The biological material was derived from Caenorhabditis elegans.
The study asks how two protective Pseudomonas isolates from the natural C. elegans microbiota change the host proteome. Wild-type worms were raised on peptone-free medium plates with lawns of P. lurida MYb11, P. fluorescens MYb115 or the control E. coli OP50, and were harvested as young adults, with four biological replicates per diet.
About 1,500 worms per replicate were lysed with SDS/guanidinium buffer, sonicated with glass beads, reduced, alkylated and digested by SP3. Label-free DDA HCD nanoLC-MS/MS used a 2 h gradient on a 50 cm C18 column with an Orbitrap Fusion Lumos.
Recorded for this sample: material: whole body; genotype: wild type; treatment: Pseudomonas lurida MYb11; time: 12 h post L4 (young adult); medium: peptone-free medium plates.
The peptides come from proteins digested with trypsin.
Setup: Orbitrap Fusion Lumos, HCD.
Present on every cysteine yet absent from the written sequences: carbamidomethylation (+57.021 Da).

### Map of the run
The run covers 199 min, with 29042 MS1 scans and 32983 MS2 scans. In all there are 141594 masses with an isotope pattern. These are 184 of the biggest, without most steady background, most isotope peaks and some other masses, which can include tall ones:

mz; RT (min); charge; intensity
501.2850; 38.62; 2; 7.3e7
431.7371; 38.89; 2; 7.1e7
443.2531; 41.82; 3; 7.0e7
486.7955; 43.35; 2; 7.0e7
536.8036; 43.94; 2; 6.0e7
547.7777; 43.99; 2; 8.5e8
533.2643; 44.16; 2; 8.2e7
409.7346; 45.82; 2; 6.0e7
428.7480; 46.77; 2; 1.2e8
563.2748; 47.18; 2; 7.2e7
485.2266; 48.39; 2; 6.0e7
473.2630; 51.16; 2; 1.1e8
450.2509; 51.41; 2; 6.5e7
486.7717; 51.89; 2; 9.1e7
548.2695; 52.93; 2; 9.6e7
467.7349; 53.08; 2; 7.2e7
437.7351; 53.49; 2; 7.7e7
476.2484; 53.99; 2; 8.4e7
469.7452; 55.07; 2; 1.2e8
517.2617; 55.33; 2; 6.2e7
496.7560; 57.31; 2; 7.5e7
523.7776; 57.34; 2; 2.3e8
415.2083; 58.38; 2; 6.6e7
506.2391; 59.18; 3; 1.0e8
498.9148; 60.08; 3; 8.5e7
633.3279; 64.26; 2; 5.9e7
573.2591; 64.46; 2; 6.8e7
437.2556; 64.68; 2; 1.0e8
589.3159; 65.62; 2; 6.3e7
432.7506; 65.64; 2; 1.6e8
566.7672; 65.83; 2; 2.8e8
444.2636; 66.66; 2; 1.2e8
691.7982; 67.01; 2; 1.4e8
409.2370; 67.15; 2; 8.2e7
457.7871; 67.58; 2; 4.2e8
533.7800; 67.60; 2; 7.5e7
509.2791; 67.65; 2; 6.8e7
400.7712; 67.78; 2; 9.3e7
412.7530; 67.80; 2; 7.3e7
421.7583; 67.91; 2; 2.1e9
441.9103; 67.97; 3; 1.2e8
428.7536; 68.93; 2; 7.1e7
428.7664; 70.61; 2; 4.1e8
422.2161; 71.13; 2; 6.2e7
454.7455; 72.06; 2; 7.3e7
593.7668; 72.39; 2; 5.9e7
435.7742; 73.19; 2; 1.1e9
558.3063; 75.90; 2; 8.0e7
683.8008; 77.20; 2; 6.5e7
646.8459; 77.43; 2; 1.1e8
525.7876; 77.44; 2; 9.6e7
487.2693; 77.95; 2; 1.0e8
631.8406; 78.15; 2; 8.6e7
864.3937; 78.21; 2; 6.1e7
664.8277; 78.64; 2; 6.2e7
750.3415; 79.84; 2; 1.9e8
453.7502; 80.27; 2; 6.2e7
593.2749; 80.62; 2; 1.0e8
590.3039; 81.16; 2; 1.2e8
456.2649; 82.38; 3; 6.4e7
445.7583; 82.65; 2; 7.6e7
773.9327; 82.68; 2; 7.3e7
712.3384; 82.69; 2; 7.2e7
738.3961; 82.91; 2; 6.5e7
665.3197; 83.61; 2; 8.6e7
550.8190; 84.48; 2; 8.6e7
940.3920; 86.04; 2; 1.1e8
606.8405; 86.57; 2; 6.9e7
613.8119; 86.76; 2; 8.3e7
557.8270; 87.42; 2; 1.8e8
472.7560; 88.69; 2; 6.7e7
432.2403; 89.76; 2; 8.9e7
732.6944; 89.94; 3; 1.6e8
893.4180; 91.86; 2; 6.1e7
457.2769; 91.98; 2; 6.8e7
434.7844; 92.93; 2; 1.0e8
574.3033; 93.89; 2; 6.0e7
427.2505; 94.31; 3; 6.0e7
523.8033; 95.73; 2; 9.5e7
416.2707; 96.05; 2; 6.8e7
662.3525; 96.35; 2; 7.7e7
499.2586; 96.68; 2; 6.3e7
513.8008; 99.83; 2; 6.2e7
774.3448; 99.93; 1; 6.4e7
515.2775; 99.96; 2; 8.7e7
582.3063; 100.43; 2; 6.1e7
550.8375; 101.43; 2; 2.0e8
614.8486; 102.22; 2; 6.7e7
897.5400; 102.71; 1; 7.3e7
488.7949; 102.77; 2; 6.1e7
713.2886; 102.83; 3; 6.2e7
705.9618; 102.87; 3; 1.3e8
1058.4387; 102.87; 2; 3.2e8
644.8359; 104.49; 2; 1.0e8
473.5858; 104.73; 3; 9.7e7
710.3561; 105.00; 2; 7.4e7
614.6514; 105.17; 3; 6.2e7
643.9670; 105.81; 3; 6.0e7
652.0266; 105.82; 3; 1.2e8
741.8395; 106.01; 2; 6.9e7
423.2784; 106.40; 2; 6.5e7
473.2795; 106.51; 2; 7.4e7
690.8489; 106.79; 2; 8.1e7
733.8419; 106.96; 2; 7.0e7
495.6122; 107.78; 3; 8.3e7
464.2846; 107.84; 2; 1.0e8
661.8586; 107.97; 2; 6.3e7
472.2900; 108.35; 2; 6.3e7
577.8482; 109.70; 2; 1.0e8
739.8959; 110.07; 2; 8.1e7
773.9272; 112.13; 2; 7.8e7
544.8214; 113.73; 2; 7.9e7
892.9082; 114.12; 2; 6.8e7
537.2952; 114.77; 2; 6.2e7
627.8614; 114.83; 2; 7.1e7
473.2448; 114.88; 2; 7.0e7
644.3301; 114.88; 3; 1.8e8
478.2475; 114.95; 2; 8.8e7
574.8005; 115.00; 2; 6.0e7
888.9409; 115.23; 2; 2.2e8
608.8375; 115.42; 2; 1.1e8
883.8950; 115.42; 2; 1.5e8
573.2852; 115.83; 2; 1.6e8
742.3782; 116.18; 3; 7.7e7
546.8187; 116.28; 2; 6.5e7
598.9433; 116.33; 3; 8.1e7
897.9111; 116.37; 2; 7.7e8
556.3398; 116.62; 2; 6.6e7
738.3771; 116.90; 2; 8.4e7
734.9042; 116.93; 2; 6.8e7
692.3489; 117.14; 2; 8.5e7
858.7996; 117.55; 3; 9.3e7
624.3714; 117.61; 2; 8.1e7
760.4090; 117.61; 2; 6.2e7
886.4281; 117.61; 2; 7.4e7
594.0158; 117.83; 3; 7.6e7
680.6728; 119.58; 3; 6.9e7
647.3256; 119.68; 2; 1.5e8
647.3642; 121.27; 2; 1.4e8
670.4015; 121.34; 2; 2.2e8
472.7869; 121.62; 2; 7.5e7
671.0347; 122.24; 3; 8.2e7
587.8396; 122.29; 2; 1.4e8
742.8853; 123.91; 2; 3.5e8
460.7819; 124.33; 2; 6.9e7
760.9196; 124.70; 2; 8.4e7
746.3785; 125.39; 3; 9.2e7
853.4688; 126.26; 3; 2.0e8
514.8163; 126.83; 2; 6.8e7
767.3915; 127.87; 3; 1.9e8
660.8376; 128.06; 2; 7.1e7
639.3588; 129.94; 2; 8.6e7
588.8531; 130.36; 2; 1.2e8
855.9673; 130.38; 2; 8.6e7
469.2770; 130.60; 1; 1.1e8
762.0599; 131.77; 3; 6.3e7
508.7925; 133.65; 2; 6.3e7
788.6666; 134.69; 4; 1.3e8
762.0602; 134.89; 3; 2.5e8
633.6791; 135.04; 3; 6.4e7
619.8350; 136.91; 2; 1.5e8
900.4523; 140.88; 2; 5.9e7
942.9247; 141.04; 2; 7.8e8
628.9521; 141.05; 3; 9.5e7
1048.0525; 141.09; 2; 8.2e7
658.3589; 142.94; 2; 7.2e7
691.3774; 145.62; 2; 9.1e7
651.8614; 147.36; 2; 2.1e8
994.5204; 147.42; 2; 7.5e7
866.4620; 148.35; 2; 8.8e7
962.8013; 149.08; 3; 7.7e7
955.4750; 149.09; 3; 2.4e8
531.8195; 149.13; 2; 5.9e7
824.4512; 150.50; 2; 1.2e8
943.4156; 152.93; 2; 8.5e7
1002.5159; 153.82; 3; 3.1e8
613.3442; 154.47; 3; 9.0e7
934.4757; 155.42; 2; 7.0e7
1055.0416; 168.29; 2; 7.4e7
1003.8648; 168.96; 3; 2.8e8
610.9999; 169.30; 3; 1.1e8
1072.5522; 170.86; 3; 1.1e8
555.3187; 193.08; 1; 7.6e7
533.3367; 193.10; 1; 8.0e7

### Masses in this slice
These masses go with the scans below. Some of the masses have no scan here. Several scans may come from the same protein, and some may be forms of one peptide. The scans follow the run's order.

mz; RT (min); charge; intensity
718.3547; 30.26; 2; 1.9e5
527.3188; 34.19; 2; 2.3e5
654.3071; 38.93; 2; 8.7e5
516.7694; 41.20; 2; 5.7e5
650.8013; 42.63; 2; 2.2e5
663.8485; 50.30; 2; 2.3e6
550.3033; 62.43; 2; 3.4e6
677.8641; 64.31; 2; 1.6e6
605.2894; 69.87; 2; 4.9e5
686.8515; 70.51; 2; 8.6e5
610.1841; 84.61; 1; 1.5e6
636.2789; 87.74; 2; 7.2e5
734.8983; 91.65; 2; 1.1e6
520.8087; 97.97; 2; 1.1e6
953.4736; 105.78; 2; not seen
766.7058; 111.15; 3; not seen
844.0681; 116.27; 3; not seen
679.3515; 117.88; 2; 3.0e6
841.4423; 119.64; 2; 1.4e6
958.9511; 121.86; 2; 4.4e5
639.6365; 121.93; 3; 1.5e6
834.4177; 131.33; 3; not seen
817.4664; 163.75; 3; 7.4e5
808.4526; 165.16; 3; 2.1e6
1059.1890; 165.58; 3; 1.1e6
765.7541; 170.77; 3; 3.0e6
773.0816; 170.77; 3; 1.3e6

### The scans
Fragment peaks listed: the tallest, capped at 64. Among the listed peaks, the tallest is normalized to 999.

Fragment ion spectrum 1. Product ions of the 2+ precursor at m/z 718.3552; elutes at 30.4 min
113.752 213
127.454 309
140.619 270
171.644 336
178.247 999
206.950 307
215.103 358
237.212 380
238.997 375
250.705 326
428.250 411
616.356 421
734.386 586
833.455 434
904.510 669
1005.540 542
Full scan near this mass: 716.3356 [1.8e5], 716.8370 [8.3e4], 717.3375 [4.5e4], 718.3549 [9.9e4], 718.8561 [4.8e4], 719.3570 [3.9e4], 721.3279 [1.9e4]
ID: VDESTAVTSENRK [0.90]
Assignments: 734.386: y6; 1005.540: y9; 833.455: y7; 215.103: b2

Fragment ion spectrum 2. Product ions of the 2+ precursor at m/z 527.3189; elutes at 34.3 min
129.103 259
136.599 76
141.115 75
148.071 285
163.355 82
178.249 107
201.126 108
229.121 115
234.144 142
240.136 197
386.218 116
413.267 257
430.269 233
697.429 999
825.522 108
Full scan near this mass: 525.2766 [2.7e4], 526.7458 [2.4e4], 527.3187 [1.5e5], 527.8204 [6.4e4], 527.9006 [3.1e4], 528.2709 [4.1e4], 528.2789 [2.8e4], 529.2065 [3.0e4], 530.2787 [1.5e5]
ID: VEKPVAPVSK [0.90]
Assignments: 697.429: y7; 129.103: y1-H2O; 413.267: y8++; 430.269: y4; 234.144: y2; 229.121: b2; 201.126: a2; 825.522: y8

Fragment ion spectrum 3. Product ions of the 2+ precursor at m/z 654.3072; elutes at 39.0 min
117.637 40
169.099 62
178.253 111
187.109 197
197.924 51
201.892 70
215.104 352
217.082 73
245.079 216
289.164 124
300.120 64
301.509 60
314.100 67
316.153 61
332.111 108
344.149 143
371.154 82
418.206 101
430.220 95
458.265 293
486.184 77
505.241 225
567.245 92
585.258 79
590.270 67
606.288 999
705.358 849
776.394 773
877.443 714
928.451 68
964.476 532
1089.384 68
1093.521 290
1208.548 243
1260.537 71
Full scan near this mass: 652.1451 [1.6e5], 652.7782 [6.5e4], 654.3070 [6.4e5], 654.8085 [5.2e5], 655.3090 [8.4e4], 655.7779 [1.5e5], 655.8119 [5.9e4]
Against scan 1, the neutral mass is about 128.10 Da lighter. Shared peaks include scan 1's b2. Moved by the same mass: scan 1's y6 to 606.288 (y5 here), y7 to 705.358 (y6 here), y9 to 877.443 (y8 here).
ID: VDESTAVTSENR [0.99]
Assignments: 606.288: y5; 705.358: y6; 776.394: y7; 877.443: y8; 964.476: y9; 215.104: b2; 1093.521: y10; 1208.548: y11; 505.241: y4; 245.079: int(DE); 187.109: a2; 344.149: b3; 289.164: y2; 332.111: int(DES); 418.206: y3; 430.220: y8-H2O++; 585.258: b6-H2O; 217.082: int(ES); 314.100: int(DES-H2O); 316.153: a3

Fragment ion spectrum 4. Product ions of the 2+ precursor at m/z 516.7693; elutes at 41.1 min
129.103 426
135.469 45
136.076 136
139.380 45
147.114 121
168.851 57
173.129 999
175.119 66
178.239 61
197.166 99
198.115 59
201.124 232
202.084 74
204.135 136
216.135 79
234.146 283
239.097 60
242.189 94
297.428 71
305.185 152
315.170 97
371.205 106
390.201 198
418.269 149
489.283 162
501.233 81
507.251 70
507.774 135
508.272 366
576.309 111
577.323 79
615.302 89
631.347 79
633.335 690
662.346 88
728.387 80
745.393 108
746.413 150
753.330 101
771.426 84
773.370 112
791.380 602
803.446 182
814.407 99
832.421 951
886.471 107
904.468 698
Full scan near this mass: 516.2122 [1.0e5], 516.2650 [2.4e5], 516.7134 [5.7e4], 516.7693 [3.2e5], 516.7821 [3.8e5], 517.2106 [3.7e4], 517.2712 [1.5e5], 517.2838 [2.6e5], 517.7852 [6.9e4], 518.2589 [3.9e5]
ID: SISNIQADGK [0.99]
Assignments: 173.129: a2; 832.421: y8; 129.103: y1-H2O; 201.124: b2; 390.201: y4; 204.135: y2; 147.114: y1; 745.393: y7; 814.407: y8-H2O; 315.170: int(ISN); 501.233: y5-NH3; 631.347: y6
Probable co-eluting peptide: KLEEDLASK (2+, m/z 516.78): 234.146: y2; 242.189: b2; 305.185: y3; 418.269: y4; 615.302: b5; 728.387: b6; 791.380: y7; 904.468: y8

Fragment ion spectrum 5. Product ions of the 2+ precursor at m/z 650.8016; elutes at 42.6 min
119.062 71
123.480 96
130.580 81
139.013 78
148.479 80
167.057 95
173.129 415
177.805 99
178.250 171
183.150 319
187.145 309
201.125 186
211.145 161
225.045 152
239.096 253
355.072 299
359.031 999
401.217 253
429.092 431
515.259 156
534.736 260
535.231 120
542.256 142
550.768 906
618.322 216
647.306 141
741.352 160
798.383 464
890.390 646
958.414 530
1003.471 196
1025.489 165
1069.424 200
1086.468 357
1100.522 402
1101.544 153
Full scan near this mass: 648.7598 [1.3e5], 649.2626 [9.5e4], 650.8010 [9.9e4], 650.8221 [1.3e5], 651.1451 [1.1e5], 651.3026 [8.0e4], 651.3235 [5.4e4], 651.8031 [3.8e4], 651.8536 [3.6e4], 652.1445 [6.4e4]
ID: TLQCGPENPER [0.99]
Assignments: 958.414: y8; 798.383: y7; 1086.468: y9; 187.145: a2; 534.736: y9-H2O++; 401.217: y3; 1069.424: y9-NH3; 741.352: y6; 515.259: y4; 535.231: y9-NH3++
Probable co-eluting peptide: TVPLNEDEQQK (2+, m/z 650.82): 201.125: b2; 647.306: y5; 890.390: y7; 1003.471: y8; 1100.522: y9

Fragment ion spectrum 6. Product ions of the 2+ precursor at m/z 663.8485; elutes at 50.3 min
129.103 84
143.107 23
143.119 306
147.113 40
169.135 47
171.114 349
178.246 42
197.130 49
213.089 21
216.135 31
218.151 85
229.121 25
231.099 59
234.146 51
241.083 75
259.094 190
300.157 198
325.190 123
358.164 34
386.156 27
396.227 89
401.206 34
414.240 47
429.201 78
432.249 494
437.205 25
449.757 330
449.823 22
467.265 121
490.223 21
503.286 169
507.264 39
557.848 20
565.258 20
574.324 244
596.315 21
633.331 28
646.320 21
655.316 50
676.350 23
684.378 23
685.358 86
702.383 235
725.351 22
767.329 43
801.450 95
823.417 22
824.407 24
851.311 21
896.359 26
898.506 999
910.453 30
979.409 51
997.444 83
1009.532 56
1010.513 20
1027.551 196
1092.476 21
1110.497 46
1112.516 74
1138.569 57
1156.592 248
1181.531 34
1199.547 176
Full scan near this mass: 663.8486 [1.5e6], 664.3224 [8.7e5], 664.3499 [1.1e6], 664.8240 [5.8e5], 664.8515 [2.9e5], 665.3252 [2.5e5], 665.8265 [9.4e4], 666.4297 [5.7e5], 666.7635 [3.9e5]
ID: AVEEPVQAAPTSK [0.99]
Assignments: 898.506: y9; 432.249: y4; 171.114: b2; 449.757: y9++; 143.119: a2; 1156.592: y11; 574.324: y6; 702.383: y7; 300.157: b3; 1027.551: y10; 259.094: int(EE); 503.286: y5; 325.190: int(PVQ); 467.265: int(PVQAA); 801.450: y8; 396.227: int(PVQA); 685.358: y7-NH3; 129.103: y1-H2O; 429.201: b4; 241.083: int(EE-H2O); 231.099: int(EE-CO); 1009.532: y10-H2O; 234.146: y2; 197.130: int(PV); 414.240: y4-H2O; 169.135: int(PV-CO); 147.113: y1; 358.164: int(VEE); 401.206: a4; 216.135: y2-H2O; 229.121: int(VE); 684.378: y7-H2O; 1010.513: y10-NH3
Probable co-eluting peptide: KSDSSFDETIAK (2+, m/z 664.32): 218.151: y2; 767.329: b7; 910.453: y8; 1110.497: b10; 1112.516: y10; 1199.547: y11

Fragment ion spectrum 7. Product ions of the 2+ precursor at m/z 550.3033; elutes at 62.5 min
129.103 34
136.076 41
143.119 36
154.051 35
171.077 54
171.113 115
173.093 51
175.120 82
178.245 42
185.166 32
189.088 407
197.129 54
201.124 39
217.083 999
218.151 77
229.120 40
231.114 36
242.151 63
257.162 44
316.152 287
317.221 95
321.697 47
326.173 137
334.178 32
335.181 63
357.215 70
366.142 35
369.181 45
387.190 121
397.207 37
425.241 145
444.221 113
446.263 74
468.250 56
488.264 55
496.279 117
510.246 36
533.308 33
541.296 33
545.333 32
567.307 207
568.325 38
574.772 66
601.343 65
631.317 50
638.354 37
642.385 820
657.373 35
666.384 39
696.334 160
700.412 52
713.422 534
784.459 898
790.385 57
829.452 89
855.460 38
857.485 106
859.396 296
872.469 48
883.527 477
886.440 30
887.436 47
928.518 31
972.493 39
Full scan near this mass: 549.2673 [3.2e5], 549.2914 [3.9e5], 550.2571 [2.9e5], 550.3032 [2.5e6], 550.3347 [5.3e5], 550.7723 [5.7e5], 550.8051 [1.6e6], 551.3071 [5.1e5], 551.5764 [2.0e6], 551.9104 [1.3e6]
ID: SEVAAPVEVAK [0.99]
Assignments: 217.083: b2; 784.459: y8; 642.385: y6; 713.422: y7; 883.527: y9; 189.088: a2; 316.152: b3; 425.241: int(PVEV); 326.173: int(PVE); 387.190: b4; 496.279: int(PVEVA); 171.113: int(VA); 317.221: y3; 218.151: y2; 446.263: y4; 357.215: y7++; 242.151: int(VAA); 197.129: int(PV); 321.697: y6++; 369.181: b4-H2O; 229.120: int(EV); 201.124: y2-NH3; 397.207: int(APVE); 143.119: int(VA-CO); 129.103: y1-H2O; 541.296: precursor-H2O++; 545.333: y5

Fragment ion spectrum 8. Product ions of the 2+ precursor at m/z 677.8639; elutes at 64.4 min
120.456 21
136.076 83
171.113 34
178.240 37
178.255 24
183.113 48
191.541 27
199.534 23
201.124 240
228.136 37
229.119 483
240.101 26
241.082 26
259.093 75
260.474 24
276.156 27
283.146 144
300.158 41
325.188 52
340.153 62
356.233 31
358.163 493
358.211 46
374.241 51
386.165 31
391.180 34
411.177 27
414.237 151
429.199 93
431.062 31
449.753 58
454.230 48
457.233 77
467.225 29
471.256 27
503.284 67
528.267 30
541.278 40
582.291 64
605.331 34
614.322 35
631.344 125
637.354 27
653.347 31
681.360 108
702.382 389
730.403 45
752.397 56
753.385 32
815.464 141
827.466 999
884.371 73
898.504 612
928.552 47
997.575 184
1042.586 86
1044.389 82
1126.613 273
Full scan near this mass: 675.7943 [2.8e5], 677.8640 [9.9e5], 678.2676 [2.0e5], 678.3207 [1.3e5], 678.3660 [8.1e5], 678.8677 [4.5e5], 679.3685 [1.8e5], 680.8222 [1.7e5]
ID: VEEVAPVQEQVK [0.99]
Assignments: 827.466: y7; 898.504: y8; 358.163: b3; 229.119: b2; 1126.613: y10; 201.124: a2; 997.575: y9; 414.237: y7++; 631.344: y5; 681.360: int(PVQEQV); 429.199: int(EEVA); 457.233: b4; 259.093: int(EE); 503.284: y4; 582.291: int(PVQEQ); 340.153: b3-H2O; 449.753: y8++; 325.188: int(PVQ); 374.241: y3; 454.230: int(PVQE); 300.158: int(EVA); 228.136: int(VQ); 614.322: y5-NH3; 171.113: int(VA); 386.165: int(QEQ); 356.233: y3-H2O; 528.267: b5; 241.082: int(EE-H2O)
Probable co-eluting peptide: GAGQNIIPASTGAAK (2+, m/z 678.37): 541.278: b6; 605.331: y7; 702.382: y8; 815.464: y9; 928.552: y10

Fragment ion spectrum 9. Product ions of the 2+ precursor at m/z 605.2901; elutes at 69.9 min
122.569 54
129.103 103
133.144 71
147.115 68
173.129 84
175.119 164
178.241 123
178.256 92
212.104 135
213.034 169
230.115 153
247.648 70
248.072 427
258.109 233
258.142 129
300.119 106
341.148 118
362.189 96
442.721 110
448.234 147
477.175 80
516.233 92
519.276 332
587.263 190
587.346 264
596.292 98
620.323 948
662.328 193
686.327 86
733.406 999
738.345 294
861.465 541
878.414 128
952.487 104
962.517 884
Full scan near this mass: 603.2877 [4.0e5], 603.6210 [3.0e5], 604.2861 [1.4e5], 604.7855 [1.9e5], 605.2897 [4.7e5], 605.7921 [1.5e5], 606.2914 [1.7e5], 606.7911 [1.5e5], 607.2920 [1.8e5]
ID: SCTQLTACLR [0.99]
Assignments: 733.406: y6; 620.323: y5; 962.517: y8; 861.465: y7; 248.072: b2; 519.276: y4; 175.119: y1; 230.115: int(TQ); 448.234: y3; 212.104: int(TQ-H2O); 596.292: precursor-H2O++; 477.175: b4

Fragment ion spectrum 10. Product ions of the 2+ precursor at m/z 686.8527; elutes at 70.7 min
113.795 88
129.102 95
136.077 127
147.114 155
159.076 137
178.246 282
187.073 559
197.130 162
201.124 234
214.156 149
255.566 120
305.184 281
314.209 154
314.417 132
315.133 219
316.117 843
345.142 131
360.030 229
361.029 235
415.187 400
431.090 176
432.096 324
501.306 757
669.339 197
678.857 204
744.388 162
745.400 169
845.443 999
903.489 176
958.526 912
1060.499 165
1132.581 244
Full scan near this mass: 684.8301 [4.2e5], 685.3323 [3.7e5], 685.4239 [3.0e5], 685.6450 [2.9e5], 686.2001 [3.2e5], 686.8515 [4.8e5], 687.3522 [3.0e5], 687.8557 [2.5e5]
ID: ADEVITQDPVSAK [0.99]
Assignments: 845.443: y8; 958.526: y9; 316.117: b3; 501.306: y5; 187.073: b2; 415.187: b4; 305.184: y3; 201.124: y2-NH3; 197.130: int(PV); 744.388: y7; 147.114: y1; 314.209: int(VIT); 159.076: a2; 345.142: int(TQD); 129.102: y1-H2O

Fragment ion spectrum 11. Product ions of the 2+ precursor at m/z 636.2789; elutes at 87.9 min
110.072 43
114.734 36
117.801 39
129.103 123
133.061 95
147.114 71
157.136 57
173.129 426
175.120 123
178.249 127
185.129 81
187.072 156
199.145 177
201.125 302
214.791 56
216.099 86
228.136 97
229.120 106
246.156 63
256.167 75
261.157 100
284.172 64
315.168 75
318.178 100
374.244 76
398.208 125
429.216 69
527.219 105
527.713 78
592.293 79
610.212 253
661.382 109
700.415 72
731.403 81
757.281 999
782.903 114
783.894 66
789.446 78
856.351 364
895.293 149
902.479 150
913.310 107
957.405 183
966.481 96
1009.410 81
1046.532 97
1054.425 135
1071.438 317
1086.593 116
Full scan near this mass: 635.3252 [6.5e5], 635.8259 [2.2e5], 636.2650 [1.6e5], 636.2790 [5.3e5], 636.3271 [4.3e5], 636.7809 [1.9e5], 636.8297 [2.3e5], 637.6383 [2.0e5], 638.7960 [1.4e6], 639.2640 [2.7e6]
ID: SLNTVFCCDR [0.99]
Assignments: 757.281: y5; 173.129: a2; 856.351: y6; 1071.438: y8; 201.125: b2; 610.212: y4; 957.405: y7; 1054.425: y8-NH3; 398.208: b4-H2O; 175.120: y1; 527.219: y8-H2O++; 228.136: int(LN); 216.099: int(NT); 527.713: y8-NH3++; 315.168: b3

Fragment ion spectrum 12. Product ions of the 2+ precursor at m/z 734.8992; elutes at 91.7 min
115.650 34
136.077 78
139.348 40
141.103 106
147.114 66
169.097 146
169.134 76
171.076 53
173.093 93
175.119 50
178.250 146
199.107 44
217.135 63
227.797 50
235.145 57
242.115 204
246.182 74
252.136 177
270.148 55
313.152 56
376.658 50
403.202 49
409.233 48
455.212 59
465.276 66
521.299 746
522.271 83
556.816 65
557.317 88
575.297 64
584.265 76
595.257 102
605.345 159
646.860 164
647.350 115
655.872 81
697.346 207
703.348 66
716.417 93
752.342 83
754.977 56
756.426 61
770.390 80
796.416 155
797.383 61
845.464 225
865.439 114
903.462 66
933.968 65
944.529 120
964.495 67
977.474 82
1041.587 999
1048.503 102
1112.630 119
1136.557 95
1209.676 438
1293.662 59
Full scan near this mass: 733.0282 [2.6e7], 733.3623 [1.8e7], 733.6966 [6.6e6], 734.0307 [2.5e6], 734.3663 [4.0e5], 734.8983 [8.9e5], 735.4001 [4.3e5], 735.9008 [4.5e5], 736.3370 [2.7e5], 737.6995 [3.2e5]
ID: ASTPAPVEEEIVVK [0.99]
Assignments: 1041.587: y9; 521.299: y9++; 1209.676: y11; 845.464: y7; 697.346: int(PVEEEI); 242.115: b3-H2O; 252.136: int(TPA-H2O); 646.860: y12-H2O++; 605.345: y11++; 169.097: int(PA); 944.529: y8; 1112.630: y10; 647.350: y12-NH3++; 141.103: int(PA-CO); 716.417: y6; 557.317: y10++ 13C; 655.872: y12++; 246.182: y2; 147.114: y1; 556.816: y10++; 270.148: int(TPA); 199.107: int(TP)

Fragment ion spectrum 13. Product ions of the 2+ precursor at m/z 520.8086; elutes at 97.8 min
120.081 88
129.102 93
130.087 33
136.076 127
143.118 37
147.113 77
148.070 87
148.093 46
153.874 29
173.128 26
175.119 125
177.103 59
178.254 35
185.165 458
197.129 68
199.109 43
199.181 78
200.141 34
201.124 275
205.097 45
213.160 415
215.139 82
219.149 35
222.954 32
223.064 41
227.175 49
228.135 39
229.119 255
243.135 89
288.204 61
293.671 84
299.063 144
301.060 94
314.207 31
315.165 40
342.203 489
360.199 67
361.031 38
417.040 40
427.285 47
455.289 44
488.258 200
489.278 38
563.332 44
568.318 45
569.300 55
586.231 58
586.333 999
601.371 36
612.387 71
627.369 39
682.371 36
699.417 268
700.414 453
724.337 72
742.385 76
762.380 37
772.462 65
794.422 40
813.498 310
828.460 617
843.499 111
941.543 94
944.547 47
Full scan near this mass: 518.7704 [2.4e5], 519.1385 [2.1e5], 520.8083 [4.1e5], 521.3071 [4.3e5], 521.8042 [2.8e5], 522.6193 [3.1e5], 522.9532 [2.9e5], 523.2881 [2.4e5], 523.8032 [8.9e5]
ID: VLEIPSNIR [0.99]
Assignments: 586.333: y5; 828.460: y7; 342.203: b3; 185.165: a2; 213.160: b2; 699.417: y6; 175.119: y1; 941.543: y8; 243.135: int(LE); 293.671: y5++; 215.139: int(LE-CO); 288.204: y2; 569.300: y5-NH3; 568.318: y5-H2O; 455.289: b4; 315.165: int(SNI); 228.135: int(NI); 489.278: y4; 200.141: int(NI-CO); 314.207: a3
Probable co-eluting peptide: DILLVQANR (2+, m/z 521.31): 229.119: b2; 360.199: y3; 488.258: y4; 700.414: y6; 813.498: y7

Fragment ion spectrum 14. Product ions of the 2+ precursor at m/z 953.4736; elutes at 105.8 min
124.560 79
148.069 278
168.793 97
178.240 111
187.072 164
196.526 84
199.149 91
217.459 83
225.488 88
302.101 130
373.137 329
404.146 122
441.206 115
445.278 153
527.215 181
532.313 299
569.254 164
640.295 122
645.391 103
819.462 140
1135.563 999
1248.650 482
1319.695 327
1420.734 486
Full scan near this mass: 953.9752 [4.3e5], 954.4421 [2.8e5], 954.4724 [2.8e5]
ID: ADADLTAISNDSSLSVQAK [0.98]
Assignments: 1135.563: y11; 1420.734: y14; 1248.650: y12; 373.137: b4; 1319.695: y13; 532.313: y5; 569.254: b6-H2O; 187.072: b2; 445.278: y4; 819.462: y8; 302.101: int(DAD); 404.146: int(SNDS); 640.295: b7-H2O; 645.391: y6

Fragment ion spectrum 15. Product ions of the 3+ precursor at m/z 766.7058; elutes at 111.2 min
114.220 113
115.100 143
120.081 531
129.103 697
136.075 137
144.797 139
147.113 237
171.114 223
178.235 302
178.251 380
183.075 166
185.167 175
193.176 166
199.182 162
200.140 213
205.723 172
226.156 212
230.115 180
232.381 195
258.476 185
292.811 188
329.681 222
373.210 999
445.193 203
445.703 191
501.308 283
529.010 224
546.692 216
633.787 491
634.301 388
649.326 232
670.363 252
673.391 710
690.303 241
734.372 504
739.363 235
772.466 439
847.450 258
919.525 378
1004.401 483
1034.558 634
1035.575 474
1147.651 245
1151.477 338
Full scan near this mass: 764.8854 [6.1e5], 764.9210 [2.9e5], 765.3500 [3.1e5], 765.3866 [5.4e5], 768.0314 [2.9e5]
ID: KPTADDNM[+15.9949]DFLDFVTAKPEK [0.99]
Assignments: 373.210: y3; 673.391: y6; 129.103: y1-H2O; 1034.558: y9; 120.081: immonium F; 1004.401: b9; 772.466: y7; 919.525: y8; 1151.477: b10; 501.308: y4; 1147.651: y10; 690.303: b12++; 147.113: y1; 200.140: int(AK); 226.156: b2; 445.193: b8++

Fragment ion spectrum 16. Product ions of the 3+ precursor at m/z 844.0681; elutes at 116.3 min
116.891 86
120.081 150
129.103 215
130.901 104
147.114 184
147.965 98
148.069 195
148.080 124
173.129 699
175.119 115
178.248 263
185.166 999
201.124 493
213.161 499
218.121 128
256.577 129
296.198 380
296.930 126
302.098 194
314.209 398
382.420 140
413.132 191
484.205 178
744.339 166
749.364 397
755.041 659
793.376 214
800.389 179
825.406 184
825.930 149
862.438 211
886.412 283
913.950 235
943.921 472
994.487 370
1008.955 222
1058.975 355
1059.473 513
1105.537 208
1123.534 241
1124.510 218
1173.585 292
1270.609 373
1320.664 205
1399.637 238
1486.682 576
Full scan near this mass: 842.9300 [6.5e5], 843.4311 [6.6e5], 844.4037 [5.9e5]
ID: LVTVTEN[+0.9840]GEVSEFEAQEKDFEK as its M+1 isotope [0.90]
Assignments: 185.166: a2; 173.129: int(VT-CO); 1486.682: y12; 1059.473: y18++ 13C; 213.161: b2; 201.124: int(VT); 943.921: y16++; 314.209: b3; 296.198: b3-H2O; 1270.609: y10; 994.487: y8; 1058.975: y18++; 886.412: y15++; 1123.534: y9; 1399.637: y11; 129.103: y1-H2O; 793.376: y13++; 1105.537: y9-H2O; 302.098: int(EN[+0.9840]G); 147.114: y1; 120.081: immonium F

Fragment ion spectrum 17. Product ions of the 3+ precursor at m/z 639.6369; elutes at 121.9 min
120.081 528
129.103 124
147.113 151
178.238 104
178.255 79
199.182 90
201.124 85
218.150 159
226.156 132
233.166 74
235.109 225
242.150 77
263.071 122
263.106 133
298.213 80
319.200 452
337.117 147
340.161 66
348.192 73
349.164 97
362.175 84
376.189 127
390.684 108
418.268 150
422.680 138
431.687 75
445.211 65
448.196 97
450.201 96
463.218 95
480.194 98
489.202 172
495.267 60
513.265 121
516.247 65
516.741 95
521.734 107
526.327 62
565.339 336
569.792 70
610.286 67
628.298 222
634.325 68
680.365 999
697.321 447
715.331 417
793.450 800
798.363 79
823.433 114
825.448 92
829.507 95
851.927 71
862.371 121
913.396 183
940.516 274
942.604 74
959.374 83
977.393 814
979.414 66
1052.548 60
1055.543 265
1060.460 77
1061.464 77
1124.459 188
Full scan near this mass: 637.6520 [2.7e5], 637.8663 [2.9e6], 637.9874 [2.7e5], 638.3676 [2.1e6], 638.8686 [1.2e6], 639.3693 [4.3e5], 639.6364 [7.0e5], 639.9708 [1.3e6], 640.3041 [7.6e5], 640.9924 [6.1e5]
ID: KPTADDSM[+15.9949]DFLDFVTAK [0.99]
Assignments: 680.365: y6; 977.393: b9; 793.450: y7; 120.081: immonium F; 319.200: y3; 697.321: b7-H2O; 715.331: b7; 565.339: y5; 940.516: y8; 1055.543: y9; 235.109: int(DF-CO); 628.298: b6; 1124.459: b10; 913.396: b9-CH4SO; 489.202: b9++; 218.150: y2; 147.113: y1; 418.268: y4; 422.680: b8-H2O++; 263.106: int(DF); 226.156: b2; 376.189: int(DFL); 129.103: y1-H2O; 263.071: int(M[+15.9949]D); 862.371: b8; 513.265: b5; 480.194: b9-H2O++; 349.164: b7-H2O++; 463.218: int(DFVT); 201.124: y2-NH3; 362.175: int(DFV); 959.374: b9-H2O; 798.363: b8-CH4SO; 1061.464: b10-CH4SO 13C; 1060.460: b10-CH4SO; 431.687: b8++; 348.192: int(FVT); 610.286: b6-H2O

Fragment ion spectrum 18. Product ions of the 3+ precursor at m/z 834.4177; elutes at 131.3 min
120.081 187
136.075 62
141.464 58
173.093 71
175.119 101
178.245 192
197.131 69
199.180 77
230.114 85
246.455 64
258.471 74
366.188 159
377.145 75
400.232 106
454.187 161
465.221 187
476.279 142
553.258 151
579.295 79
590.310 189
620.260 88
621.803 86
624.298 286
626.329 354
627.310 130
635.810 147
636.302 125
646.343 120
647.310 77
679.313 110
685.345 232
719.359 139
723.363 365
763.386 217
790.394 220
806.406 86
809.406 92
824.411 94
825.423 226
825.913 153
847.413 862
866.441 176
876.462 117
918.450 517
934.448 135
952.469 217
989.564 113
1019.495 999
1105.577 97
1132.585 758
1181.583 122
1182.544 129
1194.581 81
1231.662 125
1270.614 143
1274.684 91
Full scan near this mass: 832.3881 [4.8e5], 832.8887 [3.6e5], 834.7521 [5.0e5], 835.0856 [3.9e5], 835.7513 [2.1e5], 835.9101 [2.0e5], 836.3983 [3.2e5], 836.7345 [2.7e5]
ID: VGCHVAVTQFGNVLTAGAECALAR [0.99]
Assignments: 1019.495: y10; 847.413: y8; 1132.585: y11; 918.450: y9; 723.363: b7; 624.298: b6; 685.345: b13++; 790.394: y7; 952.469: b9; 590.310: y5; 120.081: immonium F; 454.187: b4; 553.258: b5; 635.810: b12++; 1270.614: b12; 719.359: y6; 934.448: b9-H2O; 1231.662: y12; 175.119: y1; 824.411: b8; 806.406: b8-H2O; 230.114: int(TQ); 173.093: int(TA)

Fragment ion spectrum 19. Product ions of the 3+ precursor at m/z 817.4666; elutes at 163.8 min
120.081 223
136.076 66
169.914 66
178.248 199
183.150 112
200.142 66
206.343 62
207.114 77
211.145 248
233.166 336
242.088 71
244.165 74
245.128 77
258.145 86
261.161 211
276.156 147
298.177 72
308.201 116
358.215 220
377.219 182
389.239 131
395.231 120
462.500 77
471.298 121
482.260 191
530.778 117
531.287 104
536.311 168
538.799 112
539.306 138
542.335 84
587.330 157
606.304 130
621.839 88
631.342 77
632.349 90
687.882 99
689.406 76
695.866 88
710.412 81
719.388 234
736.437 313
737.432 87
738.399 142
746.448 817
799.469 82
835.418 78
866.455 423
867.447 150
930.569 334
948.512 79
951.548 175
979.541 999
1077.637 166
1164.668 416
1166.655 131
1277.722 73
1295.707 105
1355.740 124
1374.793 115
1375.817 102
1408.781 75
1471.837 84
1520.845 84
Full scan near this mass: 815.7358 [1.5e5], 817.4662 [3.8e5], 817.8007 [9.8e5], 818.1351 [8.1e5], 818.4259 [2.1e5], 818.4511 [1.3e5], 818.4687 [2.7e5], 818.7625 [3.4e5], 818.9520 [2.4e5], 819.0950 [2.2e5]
ID: LFSGPVHQLPPISFIAPLFIEK [0.99]
Assignments: 979.541: b9; 746.448: y6; 866.455: b8; 1164.668: y10; 233.166: a2; 930.569: y8; 736.437: y13++; 211.145: int(LP); 120.081: immonium F; 358.215: int(PLF); 261.161: b2; 951.548: a9; 536.311: y4; 1077.637: y9; 587.330: b11++; 276.156: y2; 738.399: b7; 389.239: y3; 1355.740: b13-H2O; 471.298: int(PLFI); 395.231: int(PPIS); 308.201: int(LPP); 1374.793: y12; 538.799: b10++; 183.150: int(LP-CO); 258.145: y2-H2O; 1520.845: b14; 799.469: y7-H2O; 298.177: int(PIS)

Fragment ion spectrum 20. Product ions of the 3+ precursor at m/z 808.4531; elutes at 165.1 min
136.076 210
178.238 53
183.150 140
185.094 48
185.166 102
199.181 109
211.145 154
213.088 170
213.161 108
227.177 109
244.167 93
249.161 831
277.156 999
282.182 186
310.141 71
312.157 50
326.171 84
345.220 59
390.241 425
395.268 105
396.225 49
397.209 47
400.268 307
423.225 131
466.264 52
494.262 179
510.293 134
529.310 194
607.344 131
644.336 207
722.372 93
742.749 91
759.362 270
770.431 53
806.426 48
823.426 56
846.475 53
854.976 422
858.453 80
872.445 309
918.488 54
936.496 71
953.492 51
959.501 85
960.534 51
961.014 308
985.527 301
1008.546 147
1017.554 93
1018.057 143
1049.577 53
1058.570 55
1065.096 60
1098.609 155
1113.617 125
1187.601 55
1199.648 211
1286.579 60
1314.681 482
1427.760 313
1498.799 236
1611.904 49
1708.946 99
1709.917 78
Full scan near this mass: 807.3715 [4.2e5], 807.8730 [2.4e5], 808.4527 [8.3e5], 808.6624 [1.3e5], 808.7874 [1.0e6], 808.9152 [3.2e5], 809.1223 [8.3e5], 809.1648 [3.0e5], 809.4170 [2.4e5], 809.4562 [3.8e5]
ID: YIILPDPLALDTLLIDDEPRK [0.99]
Assignments: 277.156: b2; 249.161: a2; 1314.681: y11; 390.241: b3; 854.976: y15++; 1427.760: y12; 872.445: y7; 961.014: y17++; 400.268: y3; 985.527: y8; 759.362: y6; 1498.799: y13; 1199.648: y10; 136.076: immonium Y; 644.336: y5; 529.310: y4; 282.182: int(PLA); 494.262: int(PDPLA); 213.088: int(PD); 1098.609: y9; 211.145: int(LP); 1008.546: y18-H2O++; 1018.057: y18++ 13C; 183.150: int(LP-CO); 510.293: int(PLALD); 423.225: int(LPDP); 607.344: int(PDPLAL); 227.177: int(II); 199.181: int(II-CO); 1708.946: y15; 1017.554: y18++; 326.171: int(LPD); 310.141: int(PDP); 1065.096: y19-H2O++; 846.475: y15-NH3++; 1611.904: y14; 397.209: int(DPLA)
Probable co-eluting peptide: VIVTEIDPINALQAAM[+15.9949]EGYEVTTLEEAAPK (4+, m/z 808.66): 213.161: b2; 244.167: y2; 770.431: b7; 858.453: y8; 959.501: y9; 1058.570: y10

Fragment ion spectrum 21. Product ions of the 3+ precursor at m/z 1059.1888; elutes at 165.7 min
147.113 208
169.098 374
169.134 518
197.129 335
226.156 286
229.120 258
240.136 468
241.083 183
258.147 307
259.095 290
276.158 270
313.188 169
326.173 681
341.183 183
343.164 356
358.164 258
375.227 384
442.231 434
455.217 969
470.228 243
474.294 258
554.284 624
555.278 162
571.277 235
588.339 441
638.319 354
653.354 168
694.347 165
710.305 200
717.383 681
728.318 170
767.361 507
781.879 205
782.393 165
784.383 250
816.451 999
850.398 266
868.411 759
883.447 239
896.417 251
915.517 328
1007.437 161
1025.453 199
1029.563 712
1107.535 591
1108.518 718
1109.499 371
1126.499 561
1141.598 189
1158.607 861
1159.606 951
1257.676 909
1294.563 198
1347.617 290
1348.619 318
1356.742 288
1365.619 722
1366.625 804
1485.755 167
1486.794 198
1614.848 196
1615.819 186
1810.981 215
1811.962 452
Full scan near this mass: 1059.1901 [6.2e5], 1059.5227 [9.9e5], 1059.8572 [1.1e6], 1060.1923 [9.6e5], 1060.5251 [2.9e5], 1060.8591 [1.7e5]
ID: EEPKDEPAETPAAPVEEVVENVVENVVEK [0.99]
Assignments: 816.451: y7; 455.217: int(PVEE); 1159.606: y10 13C; 1257.676: y11; 1158.607: y10; 1366.625: b13 13C; 868.411: a8; 1365.619: b13; 1029.563: y9; 326.173: int(PVE); 717.383: y6; 554.284: int(PVEEV); 1126.499: b10; 169.134: int(PV-CO); 240.136: int(PAA); 588.339: y5; 442.231: int(VVEN); 375.227: y3; 169.098: int(PA); 343.164: int(VEN); 638.319: int(PKDEPA); 197.129: int(PV); 915.517: y8; 1348.619: b13-NH3; 258.147: y2-H2O; 259.095: b2; 1347.617: b13-H2O; 1356.742: y12; 226.156: int(PK); 276.158: y2; 229.120: int(VE); 474.294: y4; 358.164: int(VEE); 896.417: b8; 470.228: int(EPKD); 1810.981: y16; 147.113: y1; 710.305: b6-H2O; 1025.453: b9; 1614.848: y14; 1141.598: y10-NH3; 241.083: b2-H2O; 341.183: int(PKD); 728.318: b6; 313.188: int(NVV); 653.354: int(PVEEVV); 1007.437: b9-H2O

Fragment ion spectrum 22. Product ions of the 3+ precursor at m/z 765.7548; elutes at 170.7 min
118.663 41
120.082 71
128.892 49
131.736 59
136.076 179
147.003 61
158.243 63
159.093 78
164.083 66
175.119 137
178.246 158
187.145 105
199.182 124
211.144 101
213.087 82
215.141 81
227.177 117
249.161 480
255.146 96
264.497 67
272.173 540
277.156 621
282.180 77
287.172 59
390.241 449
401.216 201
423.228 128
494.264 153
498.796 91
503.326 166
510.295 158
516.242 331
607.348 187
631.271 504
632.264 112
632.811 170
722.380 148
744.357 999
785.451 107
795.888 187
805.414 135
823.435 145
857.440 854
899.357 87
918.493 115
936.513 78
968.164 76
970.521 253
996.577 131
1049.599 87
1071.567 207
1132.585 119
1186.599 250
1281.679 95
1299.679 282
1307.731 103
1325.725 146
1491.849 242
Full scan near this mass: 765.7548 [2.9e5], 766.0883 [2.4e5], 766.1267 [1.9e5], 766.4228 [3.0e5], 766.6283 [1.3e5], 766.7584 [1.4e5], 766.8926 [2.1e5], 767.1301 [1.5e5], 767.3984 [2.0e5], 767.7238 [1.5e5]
Against scan 20, this peptide measures about 128.09 Da lighter. Recurring here: that scan's b2 and b3. Moved by the same mass: that scan's y3 to 272.173 (y2 here), y4 to 401.216 (y3 here), y5 to 516.242 (y4 here), y6 to 631.271 (y5 here), y7 to 744.357 (y6 here).
ID: YIILPDPLALDTLLIDDEPR [0.99]
Assignments: 744.357: y6; 857.440: y7; 277.156: b2; 272.173: y2; 631.271: y5; 249.161: a2; 390.241: b3; 516.242: y4; 1299.679: y11; 970.521: y8; 1186.599: y10; 1071.567: y9; 401.216: y3; 607.348: int(PDPLAL); 136.076: immonium Y; 503.326: b4; 510.295: int(PLALD); 494.264: int(PDPLA); 1325.725: b12; 175.119: y1; 996.577: b9; 423.228: int(LPDP); 199.182: int(II-CO); 227.177: int(II); 187.145: int(TL-CO); 1307.731: b12-H2O; 211.144: int(LP); 255.146: y2-NH3; 1281.679: y11-H2O; 213.087: int(PD); 215.141: int(TL); 282.180: int(PLA)

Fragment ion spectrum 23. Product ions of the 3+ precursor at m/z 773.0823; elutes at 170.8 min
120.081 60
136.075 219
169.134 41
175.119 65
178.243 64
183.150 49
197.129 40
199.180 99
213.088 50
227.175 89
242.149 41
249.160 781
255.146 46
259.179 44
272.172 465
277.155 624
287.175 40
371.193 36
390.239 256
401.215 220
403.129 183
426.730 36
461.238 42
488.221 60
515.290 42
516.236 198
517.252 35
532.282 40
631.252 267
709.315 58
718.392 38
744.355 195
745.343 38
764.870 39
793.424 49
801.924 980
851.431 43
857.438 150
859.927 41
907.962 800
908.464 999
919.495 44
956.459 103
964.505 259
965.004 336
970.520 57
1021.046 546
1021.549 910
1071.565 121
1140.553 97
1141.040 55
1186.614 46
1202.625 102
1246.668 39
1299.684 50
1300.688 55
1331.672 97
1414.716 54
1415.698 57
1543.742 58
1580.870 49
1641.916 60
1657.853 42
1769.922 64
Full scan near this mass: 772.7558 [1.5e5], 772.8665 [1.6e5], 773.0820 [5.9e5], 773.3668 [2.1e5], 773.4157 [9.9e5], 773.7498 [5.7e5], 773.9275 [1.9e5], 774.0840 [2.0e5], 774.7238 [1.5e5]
Compared with scan 22, the neutral mass is about 21.98 Da heavier. Shared peaks include that scan's y2, y3, y4, y6, y7, y8, y9 and y11.
ID: YIILPDPLALDTLLIDDEPR + a sodium ion in place of a proton (+21.982 Da) (site open) [0.90]
Assignments: 908.464: y16++ 13C; 1021.549: y18++ 13C; 907.962: y16++; 249.160: a2; 277.155: b2; 1021.046: y18++; 272.172: y2; 965.004: y17++ 13C; 964.505: y17++; 390.239: b3; 401.215: y3; 136.075: immonium Y; 516.236: y4; 744.355: y6; 857.438: y7; 1071.565: y9; 199.180: int(II-CO); 227.175: int(II); 175.119: y1; 970.520: y8; 1300.688: y11 13C; 1299.684: y11; 255.146: y2-NH3; 461.238: int(ILPD[+21.9819]); 1246.668: b11

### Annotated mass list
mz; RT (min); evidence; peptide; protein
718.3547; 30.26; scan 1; VDESTAVTSENRK; Nucleolar protein 16 (A0A4V0IKJ7)
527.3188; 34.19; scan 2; VEKPVAPVSK; Nucleolar protein 16 (A0A4V0IKJ7)
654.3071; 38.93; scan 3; VDESTAVTSENR; Nucleolar protein 16 (A0A4V0IKJ7)
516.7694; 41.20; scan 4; SISNIQADGK; WD_REPEATS_REGION domain-containing protein (A7DT40)
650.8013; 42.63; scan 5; TLQCGPENPER; T20D4.11-like domain-containing protein (A5HU97)
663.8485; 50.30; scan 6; AVEEPVQAAPTSK; Nucleolar protein 16 (A0A4V0IKJ7)
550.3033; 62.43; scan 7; SEVAAPVEVAK; Nucleolar protein 16 (A0A4V0IKJ7)
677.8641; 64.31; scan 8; VEEVAPVQEQVK; Nucleolar protein 16 (A0A4V0IKJ7)
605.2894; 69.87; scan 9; SCTQLTACLR; T20D4.11-like domain-containing protein (A5HU97)
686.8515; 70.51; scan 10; ADEVITQDPVSAK; Nucleolar protein 16 (A0A4V0IKJ7)
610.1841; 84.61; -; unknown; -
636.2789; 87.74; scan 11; SLNTVFCCDR; WD_REPEATS_REGION domain-containing protein (A7DT40)
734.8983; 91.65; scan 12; ASTPAPVEEEIVVK; Nucleolar protein 16 (A0A4V0IKJ7)
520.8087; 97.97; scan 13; VLEIPSNIR; WD_REPEATS_REGION domain-containing protein (A7DT40)
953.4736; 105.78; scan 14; ADADLTAISNDSSLSVQAK; srlf-1
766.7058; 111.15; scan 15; KPTADDNM[+15.9949]DFLDFVTAKPEK; Nucleolar protein 16 (A0A4V0IKJ7)
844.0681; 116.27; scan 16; LVTVTEN[+0.9840]GEVSEFEAQEKDFEK as its M+1 isotope; WD_REPEATS_REGION domain-containing protein (A7DT40)
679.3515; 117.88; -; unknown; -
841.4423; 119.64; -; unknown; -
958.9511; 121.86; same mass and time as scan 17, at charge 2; KPTADDSM[+15.9949]DFLDFVTAK; Nucleolar protein 16 (A0A4V0IKJ7)
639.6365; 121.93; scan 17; KPTADDSM[+15.9949]DFLDFVTAK; Nucleolar protein 16 (A0A4V0IKJ7)
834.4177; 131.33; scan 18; VGCHVAVTQFGNVLTAGAECALAR; WD_REPEATS_REGION domain-containing protein (A7DT40)
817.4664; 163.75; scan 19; LFSGPVHQLPPISFIAPLFIEK; WD_REPEATS_REGION domain-containing protein (A7DT40)
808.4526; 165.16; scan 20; YIILPDPLALDTLLIDDEPRK; snr-3
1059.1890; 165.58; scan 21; EEPKDEPAETPAAPVEEVVENVVENVVEK; Nucleolar protein 16 (A0A4V0IKJ7)
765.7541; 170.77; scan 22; YIILPDPLALDTLLIDDEPR; snr-3
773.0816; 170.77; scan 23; YIILPDPLALDTLLIDDEPR + a sodium ion in place of a proton (+21.982 Da) (site open); snr-3

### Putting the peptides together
- Scans 1, 2, 3, 6, 7, 8, 10, 12, 15, 17 and 21: 11 peptides of Nucleolar protein 16 (CELE_F49E2.5, A0A4V0IKJ7). These scans cover residues 167-180, 339-367, 448-464, 468-491, 505-517, 538-549, 658-670 and 809-838 of its 1316 residues.
- Scans 4, 11, 13, 16, 18 and 19: 6 peptides of WD_REPEATS_REGION domain-containing protein (CELE_F49D11.10, A7DT40). These scans cover residues 69-90, 152-160, 255-278, 340-349, 505-514 and 696-717 of its 727 residues.
- Scans 5 and 9: 2 peptides of T20D4.11-like domain-containing protein (CELE_T28A11.2, A5HU97). These scans cover residues 68-88 of its 200 residues.
- Scans 20, 22 and 23: 2 peptides of Probable small nuclear ribonucleoprotein Sm D1 (snr-3, Q10013). These scans cover residues 67-87 of its 126 residues.